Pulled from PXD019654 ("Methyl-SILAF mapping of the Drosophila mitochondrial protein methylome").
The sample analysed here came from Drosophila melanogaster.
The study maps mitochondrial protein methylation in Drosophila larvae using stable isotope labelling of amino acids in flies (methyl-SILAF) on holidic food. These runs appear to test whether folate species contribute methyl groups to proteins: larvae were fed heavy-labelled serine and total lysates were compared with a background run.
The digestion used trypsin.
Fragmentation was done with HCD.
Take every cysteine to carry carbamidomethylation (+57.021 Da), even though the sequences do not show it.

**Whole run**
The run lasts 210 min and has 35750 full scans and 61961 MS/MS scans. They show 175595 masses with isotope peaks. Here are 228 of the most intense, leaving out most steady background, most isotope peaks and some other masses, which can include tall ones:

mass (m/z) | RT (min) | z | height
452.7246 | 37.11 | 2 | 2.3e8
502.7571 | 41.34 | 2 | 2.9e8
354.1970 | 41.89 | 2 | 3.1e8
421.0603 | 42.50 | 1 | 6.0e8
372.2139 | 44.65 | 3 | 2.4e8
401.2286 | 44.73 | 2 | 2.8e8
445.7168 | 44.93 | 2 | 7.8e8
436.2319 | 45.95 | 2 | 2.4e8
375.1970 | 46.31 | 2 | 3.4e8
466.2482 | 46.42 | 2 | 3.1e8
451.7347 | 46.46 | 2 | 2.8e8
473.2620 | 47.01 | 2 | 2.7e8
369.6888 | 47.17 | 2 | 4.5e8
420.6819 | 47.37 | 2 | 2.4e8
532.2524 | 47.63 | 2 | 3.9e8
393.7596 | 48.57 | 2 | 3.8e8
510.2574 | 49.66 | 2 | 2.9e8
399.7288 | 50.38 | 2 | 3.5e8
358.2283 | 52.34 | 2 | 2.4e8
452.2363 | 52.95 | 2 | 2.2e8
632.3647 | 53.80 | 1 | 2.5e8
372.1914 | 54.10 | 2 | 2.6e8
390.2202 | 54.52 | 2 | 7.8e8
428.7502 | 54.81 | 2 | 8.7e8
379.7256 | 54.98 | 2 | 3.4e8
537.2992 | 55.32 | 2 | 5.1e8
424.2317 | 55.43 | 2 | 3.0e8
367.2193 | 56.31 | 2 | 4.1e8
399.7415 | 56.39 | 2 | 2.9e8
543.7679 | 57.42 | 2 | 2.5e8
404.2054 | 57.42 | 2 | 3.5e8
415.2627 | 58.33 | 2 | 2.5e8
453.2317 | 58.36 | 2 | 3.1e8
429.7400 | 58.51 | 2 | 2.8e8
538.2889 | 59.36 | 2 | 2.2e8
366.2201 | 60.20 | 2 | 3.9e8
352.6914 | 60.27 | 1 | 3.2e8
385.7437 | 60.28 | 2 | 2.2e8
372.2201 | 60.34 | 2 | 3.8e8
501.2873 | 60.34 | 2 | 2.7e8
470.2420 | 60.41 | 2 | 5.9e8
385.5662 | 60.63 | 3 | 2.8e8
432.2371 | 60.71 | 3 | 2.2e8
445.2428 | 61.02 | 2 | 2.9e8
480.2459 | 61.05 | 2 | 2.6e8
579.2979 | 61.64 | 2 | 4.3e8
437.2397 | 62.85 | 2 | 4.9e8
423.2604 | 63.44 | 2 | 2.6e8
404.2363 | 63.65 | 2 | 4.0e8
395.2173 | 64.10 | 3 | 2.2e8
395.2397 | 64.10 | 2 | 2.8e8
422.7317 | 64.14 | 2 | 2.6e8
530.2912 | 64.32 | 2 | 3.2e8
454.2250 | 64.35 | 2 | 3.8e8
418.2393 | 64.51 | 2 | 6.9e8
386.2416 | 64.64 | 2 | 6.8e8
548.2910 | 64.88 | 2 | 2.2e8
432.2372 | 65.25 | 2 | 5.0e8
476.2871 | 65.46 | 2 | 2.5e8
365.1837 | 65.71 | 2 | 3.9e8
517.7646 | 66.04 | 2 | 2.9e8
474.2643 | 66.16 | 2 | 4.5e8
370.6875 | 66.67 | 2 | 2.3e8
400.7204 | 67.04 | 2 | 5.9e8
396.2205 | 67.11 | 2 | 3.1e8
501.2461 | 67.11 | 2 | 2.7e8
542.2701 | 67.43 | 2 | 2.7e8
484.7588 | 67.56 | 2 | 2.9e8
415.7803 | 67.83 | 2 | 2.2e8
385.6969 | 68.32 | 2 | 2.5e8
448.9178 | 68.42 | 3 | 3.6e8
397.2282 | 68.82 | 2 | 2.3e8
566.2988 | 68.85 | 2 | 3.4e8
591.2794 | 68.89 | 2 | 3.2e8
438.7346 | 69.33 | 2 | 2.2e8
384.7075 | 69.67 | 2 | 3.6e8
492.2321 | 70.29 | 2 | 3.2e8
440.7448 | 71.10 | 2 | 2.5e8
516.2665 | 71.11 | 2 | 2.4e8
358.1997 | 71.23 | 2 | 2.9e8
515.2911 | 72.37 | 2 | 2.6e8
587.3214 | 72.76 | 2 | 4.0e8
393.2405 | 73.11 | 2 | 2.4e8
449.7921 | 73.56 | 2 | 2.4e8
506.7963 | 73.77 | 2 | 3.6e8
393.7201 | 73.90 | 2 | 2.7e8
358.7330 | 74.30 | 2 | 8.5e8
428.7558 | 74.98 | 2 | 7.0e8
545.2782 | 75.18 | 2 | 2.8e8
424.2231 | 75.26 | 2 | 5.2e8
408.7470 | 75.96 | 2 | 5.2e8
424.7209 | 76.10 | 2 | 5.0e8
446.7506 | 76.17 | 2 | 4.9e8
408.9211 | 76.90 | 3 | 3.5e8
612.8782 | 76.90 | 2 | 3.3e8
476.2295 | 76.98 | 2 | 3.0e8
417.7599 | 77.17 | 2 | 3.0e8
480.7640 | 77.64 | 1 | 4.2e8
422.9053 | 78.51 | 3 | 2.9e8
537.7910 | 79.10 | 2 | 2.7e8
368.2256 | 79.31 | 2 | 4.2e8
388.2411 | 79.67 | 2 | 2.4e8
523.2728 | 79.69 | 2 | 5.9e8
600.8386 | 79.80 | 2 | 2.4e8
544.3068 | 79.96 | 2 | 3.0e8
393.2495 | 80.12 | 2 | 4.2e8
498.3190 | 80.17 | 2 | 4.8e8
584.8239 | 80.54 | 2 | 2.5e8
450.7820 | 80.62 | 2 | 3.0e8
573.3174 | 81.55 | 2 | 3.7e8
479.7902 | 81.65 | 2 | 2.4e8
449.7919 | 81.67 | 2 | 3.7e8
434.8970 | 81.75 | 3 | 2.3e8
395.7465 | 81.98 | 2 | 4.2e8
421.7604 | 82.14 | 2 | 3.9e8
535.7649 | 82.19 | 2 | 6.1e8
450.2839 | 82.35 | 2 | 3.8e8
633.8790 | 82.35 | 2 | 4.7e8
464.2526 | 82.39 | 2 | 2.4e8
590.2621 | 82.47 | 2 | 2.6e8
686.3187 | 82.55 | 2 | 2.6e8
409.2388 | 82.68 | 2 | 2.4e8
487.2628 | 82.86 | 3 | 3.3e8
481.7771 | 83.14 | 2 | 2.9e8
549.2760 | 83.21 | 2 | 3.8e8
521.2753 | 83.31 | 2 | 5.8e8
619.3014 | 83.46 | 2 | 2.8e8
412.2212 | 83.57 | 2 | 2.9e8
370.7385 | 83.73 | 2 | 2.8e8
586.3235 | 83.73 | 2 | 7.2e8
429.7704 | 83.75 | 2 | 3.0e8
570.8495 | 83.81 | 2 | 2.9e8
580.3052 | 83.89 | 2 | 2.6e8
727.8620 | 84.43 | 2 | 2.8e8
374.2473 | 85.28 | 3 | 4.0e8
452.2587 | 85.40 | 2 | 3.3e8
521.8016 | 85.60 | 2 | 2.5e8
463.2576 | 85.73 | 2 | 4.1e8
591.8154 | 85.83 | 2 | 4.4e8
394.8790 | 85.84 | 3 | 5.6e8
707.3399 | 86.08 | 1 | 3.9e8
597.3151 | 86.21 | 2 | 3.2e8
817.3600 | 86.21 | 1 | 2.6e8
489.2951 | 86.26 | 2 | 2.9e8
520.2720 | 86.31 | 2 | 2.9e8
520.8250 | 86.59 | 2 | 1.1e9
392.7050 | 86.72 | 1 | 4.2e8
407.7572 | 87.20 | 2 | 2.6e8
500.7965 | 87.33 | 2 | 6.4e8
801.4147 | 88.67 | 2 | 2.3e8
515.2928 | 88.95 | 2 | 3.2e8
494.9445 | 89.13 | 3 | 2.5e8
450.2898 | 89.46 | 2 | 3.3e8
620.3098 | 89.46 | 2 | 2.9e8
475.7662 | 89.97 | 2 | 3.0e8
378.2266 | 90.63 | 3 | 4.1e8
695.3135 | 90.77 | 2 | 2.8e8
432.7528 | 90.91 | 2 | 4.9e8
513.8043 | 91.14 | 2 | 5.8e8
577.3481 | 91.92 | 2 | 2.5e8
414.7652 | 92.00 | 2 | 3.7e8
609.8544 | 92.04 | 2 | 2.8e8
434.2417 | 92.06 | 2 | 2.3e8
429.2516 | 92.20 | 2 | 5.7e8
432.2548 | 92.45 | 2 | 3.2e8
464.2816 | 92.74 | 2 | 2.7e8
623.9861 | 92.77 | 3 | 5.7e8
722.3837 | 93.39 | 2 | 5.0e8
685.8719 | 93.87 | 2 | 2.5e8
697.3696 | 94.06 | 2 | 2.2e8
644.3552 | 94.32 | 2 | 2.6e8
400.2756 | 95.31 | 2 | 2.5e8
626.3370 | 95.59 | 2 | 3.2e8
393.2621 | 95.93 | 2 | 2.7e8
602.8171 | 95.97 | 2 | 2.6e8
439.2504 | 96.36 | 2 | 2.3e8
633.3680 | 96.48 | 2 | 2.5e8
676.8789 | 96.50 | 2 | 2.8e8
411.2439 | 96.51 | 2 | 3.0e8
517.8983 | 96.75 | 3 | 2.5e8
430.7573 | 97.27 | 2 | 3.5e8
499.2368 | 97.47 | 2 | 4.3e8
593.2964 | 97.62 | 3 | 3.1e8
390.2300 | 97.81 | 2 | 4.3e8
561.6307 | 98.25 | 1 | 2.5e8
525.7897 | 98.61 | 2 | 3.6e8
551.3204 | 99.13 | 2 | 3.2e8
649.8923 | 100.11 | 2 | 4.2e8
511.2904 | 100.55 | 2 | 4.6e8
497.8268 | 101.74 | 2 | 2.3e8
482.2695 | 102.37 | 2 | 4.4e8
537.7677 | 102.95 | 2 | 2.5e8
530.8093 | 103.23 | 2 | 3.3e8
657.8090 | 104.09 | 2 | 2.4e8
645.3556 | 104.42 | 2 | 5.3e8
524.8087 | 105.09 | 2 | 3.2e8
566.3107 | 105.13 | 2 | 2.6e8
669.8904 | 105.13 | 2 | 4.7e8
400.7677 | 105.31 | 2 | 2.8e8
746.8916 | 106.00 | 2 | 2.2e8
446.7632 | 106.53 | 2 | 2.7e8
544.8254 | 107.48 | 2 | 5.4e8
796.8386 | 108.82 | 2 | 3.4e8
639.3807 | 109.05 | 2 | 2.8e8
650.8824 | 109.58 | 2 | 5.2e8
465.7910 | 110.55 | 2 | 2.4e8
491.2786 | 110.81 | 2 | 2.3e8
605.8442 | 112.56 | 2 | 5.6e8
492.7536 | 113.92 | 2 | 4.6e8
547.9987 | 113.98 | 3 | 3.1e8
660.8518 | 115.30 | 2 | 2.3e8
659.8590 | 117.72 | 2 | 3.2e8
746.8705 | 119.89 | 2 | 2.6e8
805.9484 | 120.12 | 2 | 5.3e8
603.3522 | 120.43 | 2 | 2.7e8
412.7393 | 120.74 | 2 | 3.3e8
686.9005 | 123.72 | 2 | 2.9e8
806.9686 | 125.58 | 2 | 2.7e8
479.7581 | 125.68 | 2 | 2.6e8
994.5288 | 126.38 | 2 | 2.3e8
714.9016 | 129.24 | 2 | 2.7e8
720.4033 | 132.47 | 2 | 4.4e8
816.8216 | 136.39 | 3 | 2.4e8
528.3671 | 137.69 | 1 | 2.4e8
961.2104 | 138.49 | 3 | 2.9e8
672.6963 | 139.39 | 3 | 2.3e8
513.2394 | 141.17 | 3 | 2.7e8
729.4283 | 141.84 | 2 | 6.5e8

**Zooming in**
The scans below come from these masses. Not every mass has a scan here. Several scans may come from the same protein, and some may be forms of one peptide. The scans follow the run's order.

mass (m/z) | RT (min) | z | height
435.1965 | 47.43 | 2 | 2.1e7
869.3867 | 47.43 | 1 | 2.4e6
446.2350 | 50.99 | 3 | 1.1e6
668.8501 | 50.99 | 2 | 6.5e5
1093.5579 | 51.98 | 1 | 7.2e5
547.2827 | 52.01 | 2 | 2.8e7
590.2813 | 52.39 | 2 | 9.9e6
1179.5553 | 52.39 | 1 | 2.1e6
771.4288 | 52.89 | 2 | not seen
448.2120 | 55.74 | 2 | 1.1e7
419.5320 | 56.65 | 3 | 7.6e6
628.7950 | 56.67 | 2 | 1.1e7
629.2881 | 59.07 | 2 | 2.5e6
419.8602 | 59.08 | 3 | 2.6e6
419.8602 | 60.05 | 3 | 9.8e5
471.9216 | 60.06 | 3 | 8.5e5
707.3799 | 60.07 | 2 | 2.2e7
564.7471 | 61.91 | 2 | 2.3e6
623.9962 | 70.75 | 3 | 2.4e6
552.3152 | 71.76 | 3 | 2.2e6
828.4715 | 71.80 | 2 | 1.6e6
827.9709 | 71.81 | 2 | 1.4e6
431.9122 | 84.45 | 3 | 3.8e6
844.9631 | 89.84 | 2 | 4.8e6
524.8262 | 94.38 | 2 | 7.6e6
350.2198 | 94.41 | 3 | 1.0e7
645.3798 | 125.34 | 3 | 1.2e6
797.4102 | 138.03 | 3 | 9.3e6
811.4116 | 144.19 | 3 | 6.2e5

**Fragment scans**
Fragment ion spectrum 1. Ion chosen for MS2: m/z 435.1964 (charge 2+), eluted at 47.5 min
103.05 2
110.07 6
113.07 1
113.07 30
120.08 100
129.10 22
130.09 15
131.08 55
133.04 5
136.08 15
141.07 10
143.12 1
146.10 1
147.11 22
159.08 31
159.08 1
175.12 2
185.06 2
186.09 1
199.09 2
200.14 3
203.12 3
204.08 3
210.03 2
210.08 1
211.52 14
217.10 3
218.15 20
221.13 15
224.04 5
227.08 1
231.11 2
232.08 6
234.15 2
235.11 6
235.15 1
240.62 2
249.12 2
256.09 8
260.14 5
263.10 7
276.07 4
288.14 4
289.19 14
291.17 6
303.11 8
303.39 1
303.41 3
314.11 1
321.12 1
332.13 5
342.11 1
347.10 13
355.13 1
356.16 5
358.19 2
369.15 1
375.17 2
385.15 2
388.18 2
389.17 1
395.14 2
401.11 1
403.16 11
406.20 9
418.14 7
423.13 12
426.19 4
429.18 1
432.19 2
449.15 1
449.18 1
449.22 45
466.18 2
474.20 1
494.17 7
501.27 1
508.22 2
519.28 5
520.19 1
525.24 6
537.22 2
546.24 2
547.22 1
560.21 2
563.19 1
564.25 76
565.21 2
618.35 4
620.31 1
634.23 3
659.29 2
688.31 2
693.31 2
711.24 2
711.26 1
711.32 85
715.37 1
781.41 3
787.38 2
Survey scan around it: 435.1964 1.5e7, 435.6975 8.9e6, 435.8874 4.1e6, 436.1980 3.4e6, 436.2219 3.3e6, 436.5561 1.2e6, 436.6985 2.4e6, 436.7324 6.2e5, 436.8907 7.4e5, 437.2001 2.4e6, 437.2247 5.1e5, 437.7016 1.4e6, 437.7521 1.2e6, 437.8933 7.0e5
Peak assignments: y1 +K = 147.11, y2 +A = 218.15, y3 +A = 289.19, y4 +C = 449.22, y5 +D = 564.25, y6 +F = 711.32, y6++ = 356.16, b2 +GT = 159.08, y1-H2O = 129.10, y1-NH3 = 130.09, y2-H2O = 200.14, y4-NH3 = 432.19, y5-H2O = 546.24, y5-NH3 = 547.22, y6-H2O = 693.31, b2-H2O = 141.07, b3-H2O = 288.14, b4-H2O = 403.16, b5-H2O = 563.19, b6-H2O = 634.23, a2 = 131.08, precursor-H2O++ = 426.19, internal-CA-CO = 204.08, internal-TF-CO = 221.13, internal-TF-H2O = 231.11, internal-CA = 232.08, internal-FD-CO = 235.11, internal-TF = 249.12, internal-FD = 263.10, internal-DC = 276.07, internal-CAA = 303.11, internal-DCA = 347.10, internal-DCAA = 418.14, internal-FDC = 423.13, internal-FDCA = 494.17, immonium F = 120.08, immonium C(cam) = 133.04
Potential peptides:
  GTFDCAAK (high)
From: Congested-like trachea protein (colt, Q9VQG4)

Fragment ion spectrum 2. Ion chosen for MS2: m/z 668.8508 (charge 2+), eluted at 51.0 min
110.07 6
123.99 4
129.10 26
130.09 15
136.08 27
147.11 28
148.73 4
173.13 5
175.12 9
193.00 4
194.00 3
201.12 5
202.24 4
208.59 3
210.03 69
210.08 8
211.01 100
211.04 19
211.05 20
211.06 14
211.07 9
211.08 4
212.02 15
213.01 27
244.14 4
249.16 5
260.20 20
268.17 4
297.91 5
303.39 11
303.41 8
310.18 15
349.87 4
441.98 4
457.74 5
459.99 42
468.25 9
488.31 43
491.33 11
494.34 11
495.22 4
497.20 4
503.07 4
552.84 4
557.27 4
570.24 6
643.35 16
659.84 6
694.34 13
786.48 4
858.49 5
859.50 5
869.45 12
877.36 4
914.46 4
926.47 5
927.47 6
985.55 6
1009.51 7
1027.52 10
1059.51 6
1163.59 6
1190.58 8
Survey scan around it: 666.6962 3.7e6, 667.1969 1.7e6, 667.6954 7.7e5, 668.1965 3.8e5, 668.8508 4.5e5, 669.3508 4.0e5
Peak assignments: y1 +K = 147.11, y2 +Y = 310.18, y4 +GT = 468.25, y6 +PE = 694.34, b2 +SR = 244.14, b6 = 643.35, b8 +PE = 869.45, b9 +G = 926.47, b10 +T = 1027.52, b11 +Y = 1190.58, y1-H2O = 129.10, y1-NH3 = 130.09, b10-H2O = 1009.51, precursor-H2O++ = 659.84, immonium Y = 136.08, b9 isotope = 927.47
Potential peptides:
  SRLQSAPEGTYK (high)
From: Congested-like trachea protein (colt, Q9VQG4) (or a close relative)

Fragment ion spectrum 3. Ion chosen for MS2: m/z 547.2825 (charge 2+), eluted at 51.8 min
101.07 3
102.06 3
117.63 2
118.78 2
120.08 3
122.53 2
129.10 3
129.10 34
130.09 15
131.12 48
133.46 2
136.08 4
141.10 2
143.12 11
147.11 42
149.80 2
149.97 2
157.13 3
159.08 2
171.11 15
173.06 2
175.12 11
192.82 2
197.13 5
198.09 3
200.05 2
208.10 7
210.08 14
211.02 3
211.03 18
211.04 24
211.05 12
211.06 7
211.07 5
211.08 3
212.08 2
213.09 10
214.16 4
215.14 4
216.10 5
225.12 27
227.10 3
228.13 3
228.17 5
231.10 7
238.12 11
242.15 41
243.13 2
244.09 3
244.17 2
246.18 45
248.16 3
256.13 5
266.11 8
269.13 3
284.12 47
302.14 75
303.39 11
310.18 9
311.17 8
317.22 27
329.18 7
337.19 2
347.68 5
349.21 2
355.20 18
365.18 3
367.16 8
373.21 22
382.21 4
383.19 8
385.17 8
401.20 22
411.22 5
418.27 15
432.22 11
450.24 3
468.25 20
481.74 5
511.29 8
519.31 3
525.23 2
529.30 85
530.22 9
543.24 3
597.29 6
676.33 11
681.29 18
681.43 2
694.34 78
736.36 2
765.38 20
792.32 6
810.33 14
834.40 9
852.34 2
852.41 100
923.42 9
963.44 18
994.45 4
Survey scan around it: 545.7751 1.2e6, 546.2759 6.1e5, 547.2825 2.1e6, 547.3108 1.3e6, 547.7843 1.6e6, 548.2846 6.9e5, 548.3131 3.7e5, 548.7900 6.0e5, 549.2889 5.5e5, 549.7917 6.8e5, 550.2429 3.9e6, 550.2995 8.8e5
Against scan 2, this peptide measures about 243.14 Da lighter. Shared peaks include scan 2's y1, y2, y4 and y6.
Peak assignments: y1 +K = 147.11, y2 +Y = 310.18, y3 +T = 411.22, y4 +G = 468.25, y5 +E = 597.29, y6 +P = 694.34, y6++ = 347.68, y7 +A = 765.38, y7++ = 383.19, y8 +S = 852.41, b2 +LQ = 242.15, b3 +S = 329.18, y1-H2O = 129.10, y1-NH3 = 130.09, y4-H2O = 450.24, y6-H2O = 676.33, y8-H2O = 834.40, y9-NH3 = 963.44, y9-H2O++ = 481.74, b2-NH3 = 225.12, b3-H2O = 311.17, b4-H2O = 382.21, a2 = 214.16, internal-SAP-H2O = 238.12, internal-SAP = 256.13, internal-PEG-H2O = 266.11, internal-PEG = 284.12, internal-SAPE = 385.17, immonium Q = 101.07, immonium E = 102.06, immonium Y = 136.08
Potential peptides:
  LQSAPEGTYK (high)
From: Congested-like trachea protein (colt, Q9VQG4) (or a close relative)
Probably mixed in: VAIEGCDTTK/2 at m/z 547.27, with b2 = 171.11, y2 = 248.16, y3 = 349.21, y6 = 681.29, y7 = 810.33, y8 = 923.42, y9 = 994.45

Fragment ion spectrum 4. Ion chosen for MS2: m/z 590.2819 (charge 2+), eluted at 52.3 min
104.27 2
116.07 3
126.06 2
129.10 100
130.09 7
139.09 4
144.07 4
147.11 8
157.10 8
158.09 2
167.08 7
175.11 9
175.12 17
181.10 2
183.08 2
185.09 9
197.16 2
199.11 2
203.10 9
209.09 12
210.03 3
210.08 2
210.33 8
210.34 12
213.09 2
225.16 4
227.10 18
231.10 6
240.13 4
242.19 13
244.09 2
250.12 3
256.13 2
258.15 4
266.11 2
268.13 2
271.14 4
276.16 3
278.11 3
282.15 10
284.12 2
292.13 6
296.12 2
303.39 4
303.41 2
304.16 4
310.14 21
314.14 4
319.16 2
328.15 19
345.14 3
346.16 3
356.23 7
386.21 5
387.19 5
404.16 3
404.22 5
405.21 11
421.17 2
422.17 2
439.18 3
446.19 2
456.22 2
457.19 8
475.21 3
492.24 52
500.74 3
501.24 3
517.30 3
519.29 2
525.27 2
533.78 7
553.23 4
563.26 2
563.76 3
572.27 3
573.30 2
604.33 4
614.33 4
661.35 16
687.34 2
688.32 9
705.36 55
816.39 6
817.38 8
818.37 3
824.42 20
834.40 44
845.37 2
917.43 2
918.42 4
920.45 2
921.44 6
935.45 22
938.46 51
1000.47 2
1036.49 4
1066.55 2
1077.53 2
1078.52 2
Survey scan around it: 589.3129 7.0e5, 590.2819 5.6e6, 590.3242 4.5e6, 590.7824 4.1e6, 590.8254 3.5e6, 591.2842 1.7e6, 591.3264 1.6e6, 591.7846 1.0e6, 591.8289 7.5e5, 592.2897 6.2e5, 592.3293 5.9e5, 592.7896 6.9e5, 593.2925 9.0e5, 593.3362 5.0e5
Peak assignments: y1 +R = 175.12, y2 +E = 304.16, y3 +T = 405.21, y4 +S = 492.24, y6 +NV = 705.36, y7 +E = 834.40, y8 +T = 935.45, y9 +T = 1036.49, b1 +(+42.01)-T = 144.07, b3 +TT = 346.16, b4 +E = 475.21, y1-NH3 = 158.09, y5-H2O = 573.30, y6-H2O = 687.34, y7-H2O = 816.39, y7-NH3 = 817.38, y8-H2O = 917.43, y8-NH3 = 918.42, b2-H2O = 227.10, b3-H2O = 328.15, b4-H2O = 457.19, a1 = 116.07, internal-TEN = 345.14, internal-TTEN = 446.19
Potential peptides:
  (+42.01)-TTTENVSTER (high)
From: Congested-like trachea protein (colt, Q9VQG4)

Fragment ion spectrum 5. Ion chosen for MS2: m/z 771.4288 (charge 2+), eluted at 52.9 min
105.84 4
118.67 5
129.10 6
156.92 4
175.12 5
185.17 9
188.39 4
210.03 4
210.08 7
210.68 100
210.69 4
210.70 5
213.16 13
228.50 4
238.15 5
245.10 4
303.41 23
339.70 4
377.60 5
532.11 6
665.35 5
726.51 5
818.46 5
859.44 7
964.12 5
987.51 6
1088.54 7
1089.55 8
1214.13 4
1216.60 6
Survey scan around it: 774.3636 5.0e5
Peak assignments: y8 = 859.44, y9 +Q = 987.51, y10 +T = 1088.54, y11 +Q = 1216.60, y12++ +L = 665.35, b2 +VL = 213.16, y1-H2O = 129.10, a2 = 185.17, y10 isotope = 1089.55
Potential peptides:
  VLLQTQQGQGGERK (fairly high)
From: Congested-like trachea protein (colt, Q9VQG4)

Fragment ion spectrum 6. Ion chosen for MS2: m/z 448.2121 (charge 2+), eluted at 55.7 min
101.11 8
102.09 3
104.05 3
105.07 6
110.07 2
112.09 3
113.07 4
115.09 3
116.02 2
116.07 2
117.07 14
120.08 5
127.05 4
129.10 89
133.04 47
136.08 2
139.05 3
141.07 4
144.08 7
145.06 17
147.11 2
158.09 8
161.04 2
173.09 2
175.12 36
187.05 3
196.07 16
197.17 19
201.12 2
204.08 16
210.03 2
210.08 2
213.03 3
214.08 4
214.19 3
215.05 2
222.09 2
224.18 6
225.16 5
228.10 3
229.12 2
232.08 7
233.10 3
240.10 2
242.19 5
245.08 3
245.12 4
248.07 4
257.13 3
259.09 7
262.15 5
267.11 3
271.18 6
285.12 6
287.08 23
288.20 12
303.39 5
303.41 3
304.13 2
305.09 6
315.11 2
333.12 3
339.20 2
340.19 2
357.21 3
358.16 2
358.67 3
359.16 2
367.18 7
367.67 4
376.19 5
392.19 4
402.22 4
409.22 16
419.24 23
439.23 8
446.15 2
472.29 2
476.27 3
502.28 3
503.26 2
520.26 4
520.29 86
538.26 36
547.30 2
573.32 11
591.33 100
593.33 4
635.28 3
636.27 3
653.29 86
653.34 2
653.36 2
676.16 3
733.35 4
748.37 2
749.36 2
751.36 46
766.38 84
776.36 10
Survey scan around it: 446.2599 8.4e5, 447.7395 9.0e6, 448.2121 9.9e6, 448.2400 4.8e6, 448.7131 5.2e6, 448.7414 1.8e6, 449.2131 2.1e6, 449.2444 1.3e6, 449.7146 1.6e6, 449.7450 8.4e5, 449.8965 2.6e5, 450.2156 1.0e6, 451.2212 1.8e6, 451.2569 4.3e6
Peak assignments: y1 +R = 175.12, y2 +L = 288.20, y3 +M = 419.24, y4 +T = 520.29, y5 +A = 591.33, y6 +C = 751.36, y6++ = 376.19, b2 +GS = 145.06, b3 +C = 305.09, y1-NH3 = 158.09, y2-NH3 = 271.18, y3-NH3 = 402.22, y4-H2O = 502.28, y4-NH3 = 503.26, y5-H2O = 573.32, y6-H2O = 733.35, y6-H2O++ = 367.18, y6-NH3++ = 367.67, b2-H2O = 127.05, b3-H2O = 287.08, a2 = 117.07, internal-ATM = 304.13, internal-CAT-H2O = 315.11, internal-CAT = 333.12, immonium M = 104.05, immonium R-NH3 = 112.09, immonium C(cam) = 133.04
Potential peptides:
  GSCATMLR (high)
From: Congested-like trachea protein (colt, Q9VQG4)

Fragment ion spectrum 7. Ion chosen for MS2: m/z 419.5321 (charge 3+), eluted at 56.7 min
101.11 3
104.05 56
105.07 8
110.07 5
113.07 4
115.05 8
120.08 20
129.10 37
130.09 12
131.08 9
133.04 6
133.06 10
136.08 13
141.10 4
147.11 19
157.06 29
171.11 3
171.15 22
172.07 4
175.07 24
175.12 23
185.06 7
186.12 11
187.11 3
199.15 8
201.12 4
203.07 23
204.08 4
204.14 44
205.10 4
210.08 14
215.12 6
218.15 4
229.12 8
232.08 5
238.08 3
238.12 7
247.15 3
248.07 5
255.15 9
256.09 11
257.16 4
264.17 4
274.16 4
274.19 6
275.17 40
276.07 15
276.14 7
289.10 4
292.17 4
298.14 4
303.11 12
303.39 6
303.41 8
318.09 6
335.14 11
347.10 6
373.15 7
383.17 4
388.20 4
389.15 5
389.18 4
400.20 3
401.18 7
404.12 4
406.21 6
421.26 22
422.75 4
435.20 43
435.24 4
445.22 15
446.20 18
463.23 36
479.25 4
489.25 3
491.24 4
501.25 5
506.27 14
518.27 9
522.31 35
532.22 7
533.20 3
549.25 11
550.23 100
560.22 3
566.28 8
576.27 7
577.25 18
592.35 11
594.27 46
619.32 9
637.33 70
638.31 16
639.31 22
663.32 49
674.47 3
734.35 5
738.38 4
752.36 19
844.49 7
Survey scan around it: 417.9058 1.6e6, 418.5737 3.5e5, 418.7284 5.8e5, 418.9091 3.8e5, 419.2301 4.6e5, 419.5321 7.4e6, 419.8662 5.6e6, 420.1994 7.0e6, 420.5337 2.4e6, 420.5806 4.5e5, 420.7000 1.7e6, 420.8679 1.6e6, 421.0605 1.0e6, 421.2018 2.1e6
Peak assignments: y1 +K = 147.11, y2 +G = 204.14, y3 +A = 275.17, y4 +C = 435.20, y5 +D = 550.23, y6 +I = 663.32, b2 +KY = 292.17, b3 +N = 406.21, b4 +G = 463.23, b5 +M = 594.27, y1-H2O = 129.10, y1-NH3 = 130.09, y2-H2O = 186.12, y2-NH3 = 187.11, y3-H2O = 257.16, y5-H2O = 532.22, y5-NH3 = 533.20, b2-H2O = 274.16, b3-H2O = 388.20, b3-NH3 = 389.18, b4-H2O = 445.22, b4-NH3 = 446.20, b5-H2O = 576.27, b5-NH3 = 577.25, a1 = 101.11, a2 = 264.17, a4 = 435.24, a5 = 566.28, internal-NG = 172.07, internal-ID-CO = 201.12, internal-CA-CO = 204.08, internal-ID = 229.12, internal-CA = 232.08, internal-DC-CO = 248.07, internal-DC = 276.07, internal-CAG = 289.10, internal-NGM = 303.11, internal-YNG = 335.14, internal-DCA = 347.10, internal-IDC = 389.15, internal-DCAG = 404.12, immonium M = 104.05, immonium C(cam) = 133.04, immonium Y = 136.08
Potential peptides:
  KYNGMIDCAGK (high)
From: Congested-like trachea protein (colt, Q9VQG4)

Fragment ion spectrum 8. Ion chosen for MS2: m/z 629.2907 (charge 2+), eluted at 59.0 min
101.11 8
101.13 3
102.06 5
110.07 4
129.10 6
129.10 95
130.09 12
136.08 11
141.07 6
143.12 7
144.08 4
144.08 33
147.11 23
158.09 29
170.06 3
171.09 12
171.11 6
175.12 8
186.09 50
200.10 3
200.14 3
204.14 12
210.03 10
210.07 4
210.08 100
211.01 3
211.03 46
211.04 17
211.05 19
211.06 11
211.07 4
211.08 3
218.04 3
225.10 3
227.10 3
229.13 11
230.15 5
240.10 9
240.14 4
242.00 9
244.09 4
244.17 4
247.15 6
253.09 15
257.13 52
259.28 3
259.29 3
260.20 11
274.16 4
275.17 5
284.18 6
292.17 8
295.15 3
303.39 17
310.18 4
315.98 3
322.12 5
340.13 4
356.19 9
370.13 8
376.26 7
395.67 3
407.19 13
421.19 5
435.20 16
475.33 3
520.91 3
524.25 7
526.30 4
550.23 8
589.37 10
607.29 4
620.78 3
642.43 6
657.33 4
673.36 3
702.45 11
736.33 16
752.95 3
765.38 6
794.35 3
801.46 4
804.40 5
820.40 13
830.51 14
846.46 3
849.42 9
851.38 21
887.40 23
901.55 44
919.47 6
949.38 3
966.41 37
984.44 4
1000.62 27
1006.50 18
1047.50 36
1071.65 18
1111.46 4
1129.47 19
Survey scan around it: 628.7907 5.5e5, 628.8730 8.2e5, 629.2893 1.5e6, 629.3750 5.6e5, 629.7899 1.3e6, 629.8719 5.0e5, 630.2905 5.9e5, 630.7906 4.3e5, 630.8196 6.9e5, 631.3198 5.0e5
Compared with scan 7, this peptide measures about 0.99 Da heavier. Recurring here: that scan's b2, y1, y2, y3, y4 and y5. Shifted by that mass: scan 7's b3 to 407.19.
Peak assignments: y1 +K = 147.11, y2 +G = 204.14, y3 +A = 275.17, y4 +C = 435.20, y5 +D = 550.23, y7 +MI = 794.35, y8 +G = 851.38, y9 +N(+0.98) = 966.41, y10 +Y = 1129.47, b2 +KY = 292.17, b3 +N(+0.98) = 407.19, b10 = 1111.46, y1-H2O = 129.10, y1-NH3 = 130.09, y9-NH3 = 949.38, b2-H2O = 274.16, a1 = 101.11, immonium Y = 136.08
Potential peptides:
  KYN(+0.98)GMIDCAGK (high)
From: Congested-like trachea protein (colt, Q9VQG4)

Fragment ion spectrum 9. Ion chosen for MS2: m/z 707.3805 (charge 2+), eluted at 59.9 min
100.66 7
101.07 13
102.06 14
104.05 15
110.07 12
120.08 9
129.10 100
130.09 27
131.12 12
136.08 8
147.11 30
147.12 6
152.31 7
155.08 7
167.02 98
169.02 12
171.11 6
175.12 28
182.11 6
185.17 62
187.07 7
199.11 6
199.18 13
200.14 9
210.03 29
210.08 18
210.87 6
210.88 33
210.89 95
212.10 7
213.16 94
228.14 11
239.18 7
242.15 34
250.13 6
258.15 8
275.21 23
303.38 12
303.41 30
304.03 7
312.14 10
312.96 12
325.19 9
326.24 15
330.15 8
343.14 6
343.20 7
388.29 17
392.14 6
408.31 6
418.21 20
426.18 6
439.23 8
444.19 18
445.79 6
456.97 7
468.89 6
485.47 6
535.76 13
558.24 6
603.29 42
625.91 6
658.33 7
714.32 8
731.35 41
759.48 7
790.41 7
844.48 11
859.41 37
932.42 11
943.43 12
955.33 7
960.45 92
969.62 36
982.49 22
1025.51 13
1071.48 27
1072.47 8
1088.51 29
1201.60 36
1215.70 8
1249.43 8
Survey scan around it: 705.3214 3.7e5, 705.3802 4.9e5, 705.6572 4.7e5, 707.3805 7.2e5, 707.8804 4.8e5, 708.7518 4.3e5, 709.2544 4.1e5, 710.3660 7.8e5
Compared with scan 5, this peptide measures about 128.10 Da lighter. The peaks in common include that scan's b2. Shifted by that mass: that scan's y8 to 731.35 (y7 here), y9 to 859.41 (y8 here), y10 to 960.45 (y9 here), y11 to 1088.51 (y10 here).
Peak assignments: y1 +R = 175.12, y4 +GGE = 418.21, y6 +GQ = 603.29, y7 +Q = 731.35, y8 +Q = 859.41, y9 +T = 960.45, y10 +Q = 1088.51, y11 +L = 1201.60, b2 +VL = 213.16, b3 +L = 326.24, y7-NH3 = 714.32, y9-NH3 = 943.43, y10-NH3 = 1071.48, y10-H2O++ = 535.76, a2 = 185.17, internal-LQT-H2O = 325.19, internal-LQT = 343.20, immonium Q = 101.07, immonium E = 102.06
Potential peptides:
  VLLQTQQGQGGER (high)
From: Congested-like trachea protein (colt, Q9VQG4)

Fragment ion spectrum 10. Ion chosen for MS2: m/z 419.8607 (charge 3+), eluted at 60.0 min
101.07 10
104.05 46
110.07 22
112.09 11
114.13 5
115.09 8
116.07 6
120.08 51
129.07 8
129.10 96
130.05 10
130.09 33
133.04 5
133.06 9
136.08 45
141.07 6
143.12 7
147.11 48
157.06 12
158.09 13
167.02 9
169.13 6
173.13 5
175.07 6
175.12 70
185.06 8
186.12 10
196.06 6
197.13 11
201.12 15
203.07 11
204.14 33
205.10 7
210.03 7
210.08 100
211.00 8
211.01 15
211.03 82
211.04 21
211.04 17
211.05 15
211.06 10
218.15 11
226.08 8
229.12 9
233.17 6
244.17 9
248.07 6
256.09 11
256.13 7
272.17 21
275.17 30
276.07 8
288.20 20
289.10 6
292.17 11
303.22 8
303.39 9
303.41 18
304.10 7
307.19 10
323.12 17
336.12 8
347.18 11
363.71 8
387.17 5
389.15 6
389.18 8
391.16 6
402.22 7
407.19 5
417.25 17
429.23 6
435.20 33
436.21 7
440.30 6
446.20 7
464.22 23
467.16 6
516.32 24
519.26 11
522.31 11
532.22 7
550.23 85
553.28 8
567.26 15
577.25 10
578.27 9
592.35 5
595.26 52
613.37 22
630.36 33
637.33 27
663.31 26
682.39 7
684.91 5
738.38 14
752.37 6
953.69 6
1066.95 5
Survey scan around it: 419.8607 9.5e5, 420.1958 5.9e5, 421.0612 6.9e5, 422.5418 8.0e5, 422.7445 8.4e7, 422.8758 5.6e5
Same neutral mass as scan 8, in a different charge state. Recurring here: scan 8's b2, b3, y1, y2, y3, y4 and y5.
Peak assignments: y1 +K = 147.11, y2 +G = 204.14, y3 +A = 275.17, y4 +C = 435.20, y5 +D = 550.23, y6 +I = 663.31, b2 +KY = 292.17, b3 +N(+0.98) = 407.19, b4 +G = 464.22, b5 +M = 595.26, y1-H2O = 129.10, y1-NH3 = 130.09, y2-H2O = 186.12, y5-H2O = 532.22, b3-H2O = 389.18, b4-H2O = 446.20, b5-H2O = 577.25, a5 = 567.26, internal-CAG = 289.10, internal-N(+0.98)GM = 304.10, internal-YN(+0.98)G = 336.12, internal-IDC = 389.15, internal-YN(+0.98)GM = 467.16, immonium M = 104.05, immonium C(cam) = 133.04, immonium Y = 136.08
Potential peptides:
  KYN(+0.98)GMIDCAGK (high)
From: Congested-like trachea protein (colt, Q9VQG4)

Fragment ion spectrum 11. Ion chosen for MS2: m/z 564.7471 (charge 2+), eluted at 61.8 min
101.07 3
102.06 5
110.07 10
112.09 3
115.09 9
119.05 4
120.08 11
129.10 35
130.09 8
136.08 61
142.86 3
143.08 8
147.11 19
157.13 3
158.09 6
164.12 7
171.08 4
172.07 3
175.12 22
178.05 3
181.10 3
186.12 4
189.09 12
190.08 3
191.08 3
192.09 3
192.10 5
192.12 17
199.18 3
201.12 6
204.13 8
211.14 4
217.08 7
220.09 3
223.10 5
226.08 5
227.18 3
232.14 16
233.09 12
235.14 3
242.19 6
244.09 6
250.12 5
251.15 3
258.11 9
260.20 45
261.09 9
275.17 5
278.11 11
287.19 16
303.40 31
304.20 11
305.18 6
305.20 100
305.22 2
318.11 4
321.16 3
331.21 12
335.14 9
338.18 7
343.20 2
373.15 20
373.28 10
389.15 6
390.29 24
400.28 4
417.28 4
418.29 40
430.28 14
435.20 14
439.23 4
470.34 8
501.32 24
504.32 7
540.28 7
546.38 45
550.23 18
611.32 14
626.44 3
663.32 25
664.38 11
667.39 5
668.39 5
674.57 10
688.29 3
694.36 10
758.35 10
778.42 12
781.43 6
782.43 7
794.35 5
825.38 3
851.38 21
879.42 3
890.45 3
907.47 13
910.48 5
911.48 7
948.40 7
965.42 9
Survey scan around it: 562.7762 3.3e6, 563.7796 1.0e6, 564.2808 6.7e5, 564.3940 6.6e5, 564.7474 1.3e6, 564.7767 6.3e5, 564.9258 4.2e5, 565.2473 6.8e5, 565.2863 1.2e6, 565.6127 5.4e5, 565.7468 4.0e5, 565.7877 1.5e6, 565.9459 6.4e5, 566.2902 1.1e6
Against scan 7, this peptide measures about 128.09 Da lighter. Shared peaks include that scan's y1, y2, y3, y4, y5 and y6. Shifted by that mass: scan 7's b3 to 278.11 (b2 here), b4 to 335.14 (b3 here).
Peak assignments: y1 +K = 147.11, y2 +G = 204.13, y3 +A = 275.17, y4 +C = 435.20, y5 +D = 550.23, y6 +I = 663.32, y7 +M = 794.35, y8 +G = 851.38, y9 +N = 965.42, b2 +YN = 278.11, b3 +G = 335.14, y1-H2O = 129.10, y1-NH3 = 130.09, y2-H2O = 186.12, y9-NH3 = 948.40, b2-NH3 = 261.09, b3-NH3 = 318.11, a2 = 250.12, internal-IDC = 389.15, immonium Y = 136.08
Potential peptides:
  YNGMIDCAGK (high)
From: Congested-like trachea protein (colt, Q9VQG4)

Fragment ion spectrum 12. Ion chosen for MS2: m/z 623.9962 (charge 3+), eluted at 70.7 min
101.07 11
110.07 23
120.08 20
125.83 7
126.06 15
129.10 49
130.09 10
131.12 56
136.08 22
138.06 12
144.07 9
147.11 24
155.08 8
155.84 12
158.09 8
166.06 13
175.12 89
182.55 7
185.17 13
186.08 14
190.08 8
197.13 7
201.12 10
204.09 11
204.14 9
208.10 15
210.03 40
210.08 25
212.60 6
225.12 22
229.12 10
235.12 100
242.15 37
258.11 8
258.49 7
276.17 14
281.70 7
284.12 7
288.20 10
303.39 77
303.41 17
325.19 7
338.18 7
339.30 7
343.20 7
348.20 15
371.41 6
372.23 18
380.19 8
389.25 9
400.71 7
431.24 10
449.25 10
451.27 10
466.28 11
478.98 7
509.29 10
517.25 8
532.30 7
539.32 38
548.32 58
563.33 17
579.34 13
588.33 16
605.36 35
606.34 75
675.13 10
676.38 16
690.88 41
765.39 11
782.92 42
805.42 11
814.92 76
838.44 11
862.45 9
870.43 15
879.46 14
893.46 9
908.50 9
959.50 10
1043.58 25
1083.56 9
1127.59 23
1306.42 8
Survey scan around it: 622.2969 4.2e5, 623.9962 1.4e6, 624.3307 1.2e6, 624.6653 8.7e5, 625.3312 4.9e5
Peak assignments: y1 +R = 175.12, y2 +Y = 338.18, y3 +L = 451.27, y4 +P = 548.32, y5 +Q = 676.38, y6 +E = 805.42, y7 +G = 862.45, y8 +P = 959.50, y10 +PA = 1127.59, y12++ +PR = 690.88, y14++ +TM(+15.99) = 814.92, b2 +LQ = 242.15, b3 +T = 343.20, y1-NH3 = 158.09, y14-CH4SO++ = 782.92, y15-NH3++ = 870.43, b2-NH3 = 225.12, b3-H2O = 325.19, b8-H2O = 893.46, internal-PGE = 284.12, immonium Q = 101.07, immonium Y = 136.08
Potential peptides:
  LQTM(+15.99)PRPAPGEQPLYR (high)
From: Congested-like trachea protein (colt, Q9VQG4)

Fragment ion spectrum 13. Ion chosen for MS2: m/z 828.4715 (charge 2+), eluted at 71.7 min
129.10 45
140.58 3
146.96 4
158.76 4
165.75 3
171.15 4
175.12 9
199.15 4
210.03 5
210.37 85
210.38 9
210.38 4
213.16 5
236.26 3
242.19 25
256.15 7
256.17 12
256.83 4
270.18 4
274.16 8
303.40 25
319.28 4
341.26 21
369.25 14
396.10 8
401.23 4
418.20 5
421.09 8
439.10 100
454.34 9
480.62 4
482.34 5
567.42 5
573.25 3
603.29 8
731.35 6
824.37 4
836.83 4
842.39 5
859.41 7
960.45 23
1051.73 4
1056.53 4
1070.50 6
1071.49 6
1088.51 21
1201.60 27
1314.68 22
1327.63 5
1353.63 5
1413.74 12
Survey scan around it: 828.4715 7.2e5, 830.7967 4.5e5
Peak assignments: y1 +R = 175.12, y4 +GGE = 418.20, y6 +GQ = 603.29, y7 +Q = 731.35, y8 +Q = 859.41, y9 +T = 960.45, y10 +Q = 1088.51, y11 +L = 1201.60, y12 +L = 1314.68, y13 +V = 1413.74, b2 +IK = 242.19, b3 +V = 341.26, b4 +L = 454.34, b5 +L = 567.42, y8-NH3 = 842.39, y10-H2O = 1070.50, y10-NH3 = 1071.49
Potential peptides:
  IKVLLQTQQGQGGER selected as M+1 (high)
From: Congested-like trachea protein (colt, Q9VQG4)

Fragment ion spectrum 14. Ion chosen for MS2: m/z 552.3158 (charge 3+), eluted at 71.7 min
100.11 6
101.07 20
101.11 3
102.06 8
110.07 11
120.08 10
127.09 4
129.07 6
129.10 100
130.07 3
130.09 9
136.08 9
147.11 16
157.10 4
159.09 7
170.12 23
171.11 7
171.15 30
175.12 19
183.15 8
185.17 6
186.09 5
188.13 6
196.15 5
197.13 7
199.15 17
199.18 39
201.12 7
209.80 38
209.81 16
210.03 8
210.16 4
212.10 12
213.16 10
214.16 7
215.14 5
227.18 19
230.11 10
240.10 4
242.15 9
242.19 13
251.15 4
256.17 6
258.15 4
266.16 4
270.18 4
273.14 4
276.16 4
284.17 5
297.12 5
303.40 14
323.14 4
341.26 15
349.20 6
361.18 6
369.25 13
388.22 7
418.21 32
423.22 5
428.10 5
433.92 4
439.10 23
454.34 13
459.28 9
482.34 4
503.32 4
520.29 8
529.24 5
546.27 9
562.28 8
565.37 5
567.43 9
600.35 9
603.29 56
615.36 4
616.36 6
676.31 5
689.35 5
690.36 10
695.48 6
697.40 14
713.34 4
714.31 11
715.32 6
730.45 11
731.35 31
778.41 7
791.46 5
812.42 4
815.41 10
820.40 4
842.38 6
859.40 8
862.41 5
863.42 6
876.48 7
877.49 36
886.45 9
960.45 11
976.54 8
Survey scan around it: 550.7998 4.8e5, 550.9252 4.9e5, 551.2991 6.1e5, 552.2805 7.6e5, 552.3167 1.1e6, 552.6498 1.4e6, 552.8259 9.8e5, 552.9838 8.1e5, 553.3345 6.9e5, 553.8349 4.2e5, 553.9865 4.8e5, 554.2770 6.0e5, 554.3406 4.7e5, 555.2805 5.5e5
Relative to scan 9, the neutral mass is about 241.18 Da heavier. Shared peaks include that scan's y1, y4, y6, y7, y8 and y9. Shifted by that mass: that scan's b2 to 454.34 (b4 here), b3 to 567.43 (b5 here).
Peak assignments: y1 +R = 175.12, y3 +GE = 361.18, y4 +G = 418.21, y5 +Q = 546.27, y6 +G = 603.29, y7 +Q = 731.35, y8 +Q = 859.40, y9 +T = 960.45, b2 +IK = 242.19, b3 +V = 341.26, b4 +L = 454.34, b5 +L = 567.43, b6 +Q = 695.48, y5-NH3 = 529.24, y7-H2O = 713.34, y8-NH3 = 842.38, immonium Q = 101.07, immonium K = 101.11, immonium E = 102.06
Potential peptides:
  IKVLLQTQQGQGGER (high)
From: Congested-like trachea protein (colt, Q9VQG4)
Probably mixed in: KVVNQLFEK/2 at m/z 552.83, with y1 = 147.11, y2 = 276.16, y3 = 423.22, y6 = 778.41, y7 = 877.49, y8 = 976.54

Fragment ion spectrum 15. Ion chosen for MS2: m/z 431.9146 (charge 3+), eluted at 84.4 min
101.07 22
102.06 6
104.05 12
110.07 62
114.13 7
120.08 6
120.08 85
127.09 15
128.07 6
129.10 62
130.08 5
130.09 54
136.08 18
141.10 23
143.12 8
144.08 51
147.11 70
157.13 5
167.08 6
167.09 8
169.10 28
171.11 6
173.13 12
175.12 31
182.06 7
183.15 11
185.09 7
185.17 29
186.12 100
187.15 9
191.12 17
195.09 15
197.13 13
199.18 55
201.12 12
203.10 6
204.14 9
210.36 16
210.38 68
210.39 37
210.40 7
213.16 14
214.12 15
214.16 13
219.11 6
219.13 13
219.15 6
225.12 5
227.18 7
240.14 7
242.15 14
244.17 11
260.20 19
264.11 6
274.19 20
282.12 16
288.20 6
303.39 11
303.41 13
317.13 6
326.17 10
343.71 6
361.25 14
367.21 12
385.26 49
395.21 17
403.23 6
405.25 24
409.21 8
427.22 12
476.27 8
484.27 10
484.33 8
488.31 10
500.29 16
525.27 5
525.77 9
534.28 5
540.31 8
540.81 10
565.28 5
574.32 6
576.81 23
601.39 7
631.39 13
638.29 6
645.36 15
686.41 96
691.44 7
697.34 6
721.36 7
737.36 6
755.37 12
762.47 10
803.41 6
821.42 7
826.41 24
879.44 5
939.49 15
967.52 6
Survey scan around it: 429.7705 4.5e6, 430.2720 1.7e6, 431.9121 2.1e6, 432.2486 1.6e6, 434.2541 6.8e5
Peak assignments: y1 +K = 147.11, y2 +I = 260.20, y3 +T = 361.25, y4 +D = 476.27, y6 +PL = 686.41, y6++ = 343.71, y9 +SGH = 967.52, y9++ = 484.27, y10++ +L = 540.81, b2 +NV = 214.12, b11++ = 574.32, y1-H2O = 129.10, y1-NH3 = 130.09, y7-H2O++ = 403.23, a2 = 186.12, internal-SGH-H2O = 264.11, internal-SGH = 282.12, internal-PLD = 326.17, internal-LSGH = 395.21, internal-PLDT = 427.22, internal-PLDTI = 540.31, immonium H = 110.07
Potential peptides:
  NVLSGHPLDTIK (high)
From: Congested-like trachea protein (colt, Q9VQG4)

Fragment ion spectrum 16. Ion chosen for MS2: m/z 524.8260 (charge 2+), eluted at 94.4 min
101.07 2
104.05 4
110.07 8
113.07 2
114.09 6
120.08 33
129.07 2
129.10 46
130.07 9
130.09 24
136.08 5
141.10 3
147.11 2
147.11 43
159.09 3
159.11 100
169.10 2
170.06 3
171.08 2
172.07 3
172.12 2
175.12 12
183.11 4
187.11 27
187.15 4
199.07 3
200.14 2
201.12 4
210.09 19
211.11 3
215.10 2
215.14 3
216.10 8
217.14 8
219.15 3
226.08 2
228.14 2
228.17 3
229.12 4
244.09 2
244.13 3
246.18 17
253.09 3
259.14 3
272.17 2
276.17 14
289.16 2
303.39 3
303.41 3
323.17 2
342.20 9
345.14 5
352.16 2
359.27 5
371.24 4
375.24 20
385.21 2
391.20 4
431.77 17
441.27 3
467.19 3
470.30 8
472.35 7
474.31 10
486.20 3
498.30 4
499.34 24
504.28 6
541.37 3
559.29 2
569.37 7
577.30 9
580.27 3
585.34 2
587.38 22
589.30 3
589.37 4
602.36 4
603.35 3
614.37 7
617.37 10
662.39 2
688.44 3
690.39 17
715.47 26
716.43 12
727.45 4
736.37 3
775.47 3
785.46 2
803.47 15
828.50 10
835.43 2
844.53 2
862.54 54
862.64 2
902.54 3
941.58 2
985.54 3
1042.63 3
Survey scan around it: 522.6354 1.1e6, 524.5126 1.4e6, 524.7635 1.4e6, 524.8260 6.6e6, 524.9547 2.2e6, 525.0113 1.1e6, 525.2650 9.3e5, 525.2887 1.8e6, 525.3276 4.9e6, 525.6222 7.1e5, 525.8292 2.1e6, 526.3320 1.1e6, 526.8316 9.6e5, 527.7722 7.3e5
Peak assignments: y1 +K = 147.11, y2 +V = 246.18, y3 +I = 359.27, y4 +L = 472.35, y5 +D = 587.38, y6 +K = 715.47, y7 +F = 862.54, y7++ = 431.77, b2 +SV = 187.11, b5 +FKD = 577.30, b5++ = 289.16, b6 +L = 690.39, b7 +I = 803.47, b8 +V = 902.54, y1-H2O = 129.10, y1-NH3 = 130.09, y2-H2O = 228.17, y5-H2O = 569.37, y7-H2O = 844.53, b2-H2O = 169.10, b5-H2O = 559.29, b7-H2O = 785.46, a2 = 159.11, a6 = 662.39, a7 = 775.47, internal-DL-CO = 201.12, internal-DL = 229.12, internal-KD = 244.13, internal-FK = 276.17, internal-DLI = 342.20, internal-FKD = 391.20, internal-DLIV = 441.27, internal-KDLI = 470.30, internal-FKDL = 504.28, immonium F = 120.08
Potential peptides:
  SVFKDLIVK (high)
From: Congested-like trachea protein (colt, Q9VQG4)
Probably mixed in: INGMDTLTIDPVRK/3 at m/z 524.95, with b2 = 228.14, y4 = 499.34, y5 = 614.37, y6 = 727.45, y7 = 828.50, y8 = 941.58, y9 = 1042.63

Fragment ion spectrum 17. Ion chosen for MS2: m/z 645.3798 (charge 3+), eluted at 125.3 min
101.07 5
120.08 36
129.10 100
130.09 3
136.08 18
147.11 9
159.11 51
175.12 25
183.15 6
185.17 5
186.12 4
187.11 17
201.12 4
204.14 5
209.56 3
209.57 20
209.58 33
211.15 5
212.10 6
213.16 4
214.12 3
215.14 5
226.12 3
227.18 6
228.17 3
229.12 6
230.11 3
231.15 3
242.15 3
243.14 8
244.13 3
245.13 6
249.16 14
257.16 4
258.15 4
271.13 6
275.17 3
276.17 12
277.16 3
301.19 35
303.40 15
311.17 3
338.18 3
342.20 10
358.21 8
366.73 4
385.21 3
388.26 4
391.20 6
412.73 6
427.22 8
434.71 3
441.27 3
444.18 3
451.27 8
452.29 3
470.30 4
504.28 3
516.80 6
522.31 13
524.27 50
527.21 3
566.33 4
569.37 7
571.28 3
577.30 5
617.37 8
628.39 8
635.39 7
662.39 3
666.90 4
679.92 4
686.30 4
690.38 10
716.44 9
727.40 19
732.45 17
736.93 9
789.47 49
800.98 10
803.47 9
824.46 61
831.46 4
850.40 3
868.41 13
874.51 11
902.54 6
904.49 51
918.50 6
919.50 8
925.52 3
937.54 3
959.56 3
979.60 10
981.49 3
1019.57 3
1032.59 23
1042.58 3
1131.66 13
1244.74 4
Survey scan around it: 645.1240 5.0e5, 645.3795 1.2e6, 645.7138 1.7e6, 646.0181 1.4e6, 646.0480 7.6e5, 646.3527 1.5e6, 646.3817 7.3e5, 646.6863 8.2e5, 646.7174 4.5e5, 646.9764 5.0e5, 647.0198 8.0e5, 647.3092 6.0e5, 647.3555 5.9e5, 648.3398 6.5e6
Against scan 16, the neutral mass is about 885.48 Da heavier. Shared peaks include that scan's b2, b5, b6, b7 and b8. Moved by the same mass, divided by the ion's charge: scan 16's y1 to 1032.59 (y9 here), y2 to 1131.66 (y10 here), y3 to 1244.74 (y11 here), y7++ to 874.51 (y15++ here).
Peak assignments: y1 +R = 175.12, y2 +Y = 338.18, y3 +L = 451.27, y4 +A = 522.31, y5 +L = 635.39, y6 +P = 732.45, y6++ = 366.73, y7 +G = 789.47, y8 +D = 904.49, y9 +K = 1032.59, y9++ = 516.80, y10 +V = 1131.66, y10++ = 566.33, y11 +I = 1244.74, y13++ +DL = 736.93, y14++ +K = 800.98, y15++ +F = 874.51, b2 +SV = 187.11, b5 +FKD = 577.30, b6 +L = 690.38, b7 +I = 803.47, b8 +V = 902.54, y6-NH3++ = 358.21, a2 = 159.11, a6 = 662.39, internal-DLI = 342.20, internal-FKD = 391.20, internal-DLIV = 441.27, internal-KDLI = 470.30, internal-FKDL = 504.28, immonium F = 120.08, immonium Y = 136.08
Potential peptides:
  SVFKDLIVKDGPLALYR (high)
From: Congested-like trachea protein (colt, Q9VQG4)

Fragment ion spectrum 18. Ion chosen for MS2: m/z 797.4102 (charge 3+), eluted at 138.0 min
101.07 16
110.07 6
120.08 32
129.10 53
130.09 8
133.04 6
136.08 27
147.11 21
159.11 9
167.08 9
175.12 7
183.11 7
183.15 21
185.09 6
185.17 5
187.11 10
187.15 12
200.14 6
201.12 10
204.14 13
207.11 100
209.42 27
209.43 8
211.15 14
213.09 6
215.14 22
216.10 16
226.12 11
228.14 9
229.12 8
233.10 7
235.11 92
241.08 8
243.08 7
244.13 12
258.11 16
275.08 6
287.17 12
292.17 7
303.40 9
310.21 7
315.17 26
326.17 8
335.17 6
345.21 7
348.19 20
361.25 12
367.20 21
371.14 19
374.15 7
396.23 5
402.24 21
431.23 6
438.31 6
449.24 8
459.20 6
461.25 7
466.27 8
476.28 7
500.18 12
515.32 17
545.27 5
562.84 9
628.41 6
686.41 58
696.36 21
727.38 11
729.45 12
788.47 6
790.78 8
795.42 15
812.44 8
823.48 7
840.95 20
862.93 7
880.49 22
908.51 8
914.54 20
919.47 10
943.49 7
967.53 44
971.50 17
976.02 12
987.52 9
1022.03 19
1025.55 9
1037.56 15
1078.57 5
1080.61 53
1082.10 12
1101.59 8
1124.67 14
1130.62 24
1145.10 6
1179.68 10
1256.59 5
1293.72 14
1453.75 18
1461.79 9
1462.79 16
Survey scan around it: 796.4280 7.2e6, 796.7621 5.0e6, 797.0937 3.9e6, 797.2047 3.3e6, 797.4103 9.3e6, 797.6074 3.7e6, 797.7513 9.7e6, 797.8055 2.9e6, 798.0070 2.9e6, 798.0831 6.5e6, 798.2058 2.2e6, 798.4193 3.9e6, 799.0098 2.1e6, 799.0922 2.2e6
Relative to scan 15, the neutral mass is about 1096.49 Da heavier. Recurring here: scan 15's y1, y3, y4, y6 and y9.
Peak assignments: y1 +K = 147.11, y3 +TI = 361.25, y4 +D = 476.28, y6 +PL = 686.41, y7 +H = 823.48, y8 +G = 880.49, y9 +S = 967.53, y10 +L = 1080.61, y11 +V = 1179.68, y12 +N = 1293.72, y13 +C = 1453.75, y13++ = 727.38, y15++ +GI = 812.44, y16++ +G = 840.95, y19++ +GGF = 971.50, y20++ +T = 1022.03, y21++ +L = 1078.57, b2 +SF = 235.11, b3 +L = 348.19, b4 +T = 449.24, y1-H2O = 129.10, y1-NH3 = 130.09, b4-H2O = 431.23, b6-H2O = 545.27, b10-H2O = 919.47, a2 = 207.11, internal-LS-H2O = 183.11, internal-PL-CO = 183.15, internal-LT-CO = 187.15, internal-LS = 201.12, internal-PL = 211.15, internal-LT = 215.14, internal-TGG = 216.10, internal-GGI = 228.14, internal-LD = 229.12, internal-CN = 275.08, internal-PLD = 326.17, internal-CNV = 374.15, immonium H = 110.07, immonium F = 120.08, immonium C(cam) = 133.04
Potential peptides:
  SFLTGGFGGICNVLSGHPLDTIK (fairly high)
From: Congested-like trachea protein (colt, Q9VQG4)
Probably mixed in: VSGAVYGYKPDLVELVTEVYGK/3 at m/z 796.09, with b2 = 187.11, y2 = 204.14, b3 = 244.13, b4 = 315.17, y3 = 367.20, y4 = 466.27, y6 = 696.36, y8 = 908.51, y9 = 1037.56, y13 = 1461.79

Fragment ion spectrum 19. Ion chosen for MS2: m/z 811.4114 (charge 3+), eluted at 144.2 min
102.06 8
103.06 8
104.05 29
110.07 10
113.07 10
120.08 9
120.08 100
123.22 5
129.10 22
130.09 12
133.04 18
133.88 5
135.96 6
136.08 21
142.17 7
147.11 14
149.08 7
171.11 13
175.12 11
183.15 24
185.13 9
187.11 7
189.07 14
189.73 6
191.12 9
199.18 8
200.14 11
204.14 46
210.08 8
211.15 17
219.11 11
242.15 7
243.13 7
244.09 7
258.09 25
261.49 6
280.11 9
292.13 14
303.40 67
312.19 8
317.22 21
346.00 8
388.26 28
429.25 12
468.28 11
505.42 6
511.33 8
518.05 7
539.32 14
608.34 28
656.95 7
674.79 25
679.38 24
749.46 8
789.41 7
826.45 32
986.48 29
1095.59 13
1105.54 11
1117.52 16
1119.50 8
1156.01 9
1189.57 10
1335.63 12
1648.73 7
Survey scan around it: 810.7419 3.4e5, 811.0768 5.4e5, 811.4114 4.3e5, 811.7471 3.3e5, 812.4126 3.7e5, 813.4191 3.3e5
Peak assignments: y1 +K = 147.11, y2 +G = 204.14, y3 +L = 317.22, y4 +A = 388.26, y6 +GY = 608.34, y7 +A = 679.38, y8 +F = 826.45, y9 +C = 986.48, y10 +M = 1117.52, y12 +FA = 1335.63, b2 +GM = 189.07, b12 = 1095.59, y1-H2O = 129.10, y1-NH3 = 130.09, y2-NH3 = 187.11, b3-H2O = 258.09, internal-VA = 171.11, internal-PL-CO = 183.15, internal-AL = 185.13, internal-FA-CO = 191.12, internal-PL = 211.15, internal-FA = 219.11, internal-ALG = 242.15, internal-AGY = 292.13, internal-PLT = 312.19, internal-APIF = 429.25, internal-PLTGV = 468.28, internal-PLTGVA = 539.32, immonium M = 104.05, immonium F = 120.08, immonium C(cam) = 133.04, immonium Y = 136.08
Potential peptides:
  GMSAPLTGVAPIFAMCFAGYALGK selected as M+2 (fairly high)
From: Congested-like trachea protein (colt, Q9VQG4)

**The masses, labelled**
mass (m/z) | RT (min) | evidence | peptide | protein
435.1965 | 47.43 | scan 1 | GTFDCAAK | colt
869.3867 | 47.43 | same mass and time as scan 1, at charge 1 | GTFDCAAK | colt
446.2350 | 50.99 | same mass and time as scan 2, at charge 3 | SRLQSAPEGTYK | colt (or a close relative)
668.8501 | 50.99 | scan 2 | SRLQSAPEGTYK | colt (or a close relative)
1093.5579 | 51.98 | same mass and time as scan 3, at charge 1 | LQSAPEGTYK | colt (or a close relative)
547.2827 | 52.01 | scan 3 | LQSAPEGTYK | colt (or a close relative)
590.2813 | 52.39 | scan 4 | (+42.01)-TTTENVSTER | colt
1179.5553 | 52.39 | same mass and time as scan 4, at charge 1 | (+42.01)-TTTENVSTER | colt
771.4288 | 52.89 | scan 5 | VLLQTQQGQGGERK | colt
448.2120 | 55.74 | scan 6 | GSCATMLR | colt
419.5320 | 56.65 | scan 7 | KYNGMIDCAGK | colt
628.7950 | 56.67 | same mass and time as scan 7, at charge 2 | KYNGMIDCAGK | colt
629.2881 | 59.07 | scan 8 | KYN(+0.98)GMIDCAGK | colt
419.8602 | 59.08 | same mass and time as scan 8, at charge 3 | KYN(+0.98)GMIDCAGK | colt
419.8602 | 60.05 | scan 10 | KYN(+0.98)GMIDCAGK | colt
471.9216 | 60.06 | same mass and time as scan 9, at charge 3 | VLLQTQQGQGGER | colt
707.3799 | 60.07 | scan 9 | VLLQTQQGQGGER | colt
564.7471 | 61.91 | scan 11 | YNGMIDCAGK | colt
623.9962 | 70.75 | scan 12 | LQTM(+15.99)PRPAPGEQPLYR | colt
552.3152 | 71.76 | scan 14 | IKVLLQTQQGQGGER | colt
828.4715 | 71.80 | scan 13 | IKVLLQTQQGQGGER selected as M+1 | colt
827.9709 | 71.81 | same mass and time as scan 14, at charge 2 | IKVLLQTQQGQGGER | colt
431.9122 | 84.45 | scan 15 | NVLSGHPLDTIK | colt
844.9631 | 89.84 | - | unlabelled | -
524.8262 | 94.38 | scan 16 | SVFKDLIVK | colt
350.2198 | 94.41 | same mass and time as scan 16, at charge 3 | SVFKDLIVK | colt
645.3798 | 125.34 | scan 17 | SVFKDLIVKDGPLALYR | colt
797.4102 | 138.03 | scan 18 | SFLTGGFGGICNVLSGHPLDTIK | colt
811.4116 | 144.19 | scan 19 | GMSAPLTGVAPIFAMCFAGYALGK selected as M+2 | colt

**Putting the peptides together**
- Scans 1, 2, 3, 4, 5, 6, 7, 8, 9, 10, 11, 12, 13, 14, 15, 16, 17, 18 and 19: 16 peptides of Congested-like trachea protein (colt, Q9VQG4). These scans cover residues 2-11, 18-40, 43-66, 79-102, 139-164, 177-184, 240-251 and 256-272 of its 306 residues. 2 of the peptides could also come from a close relative.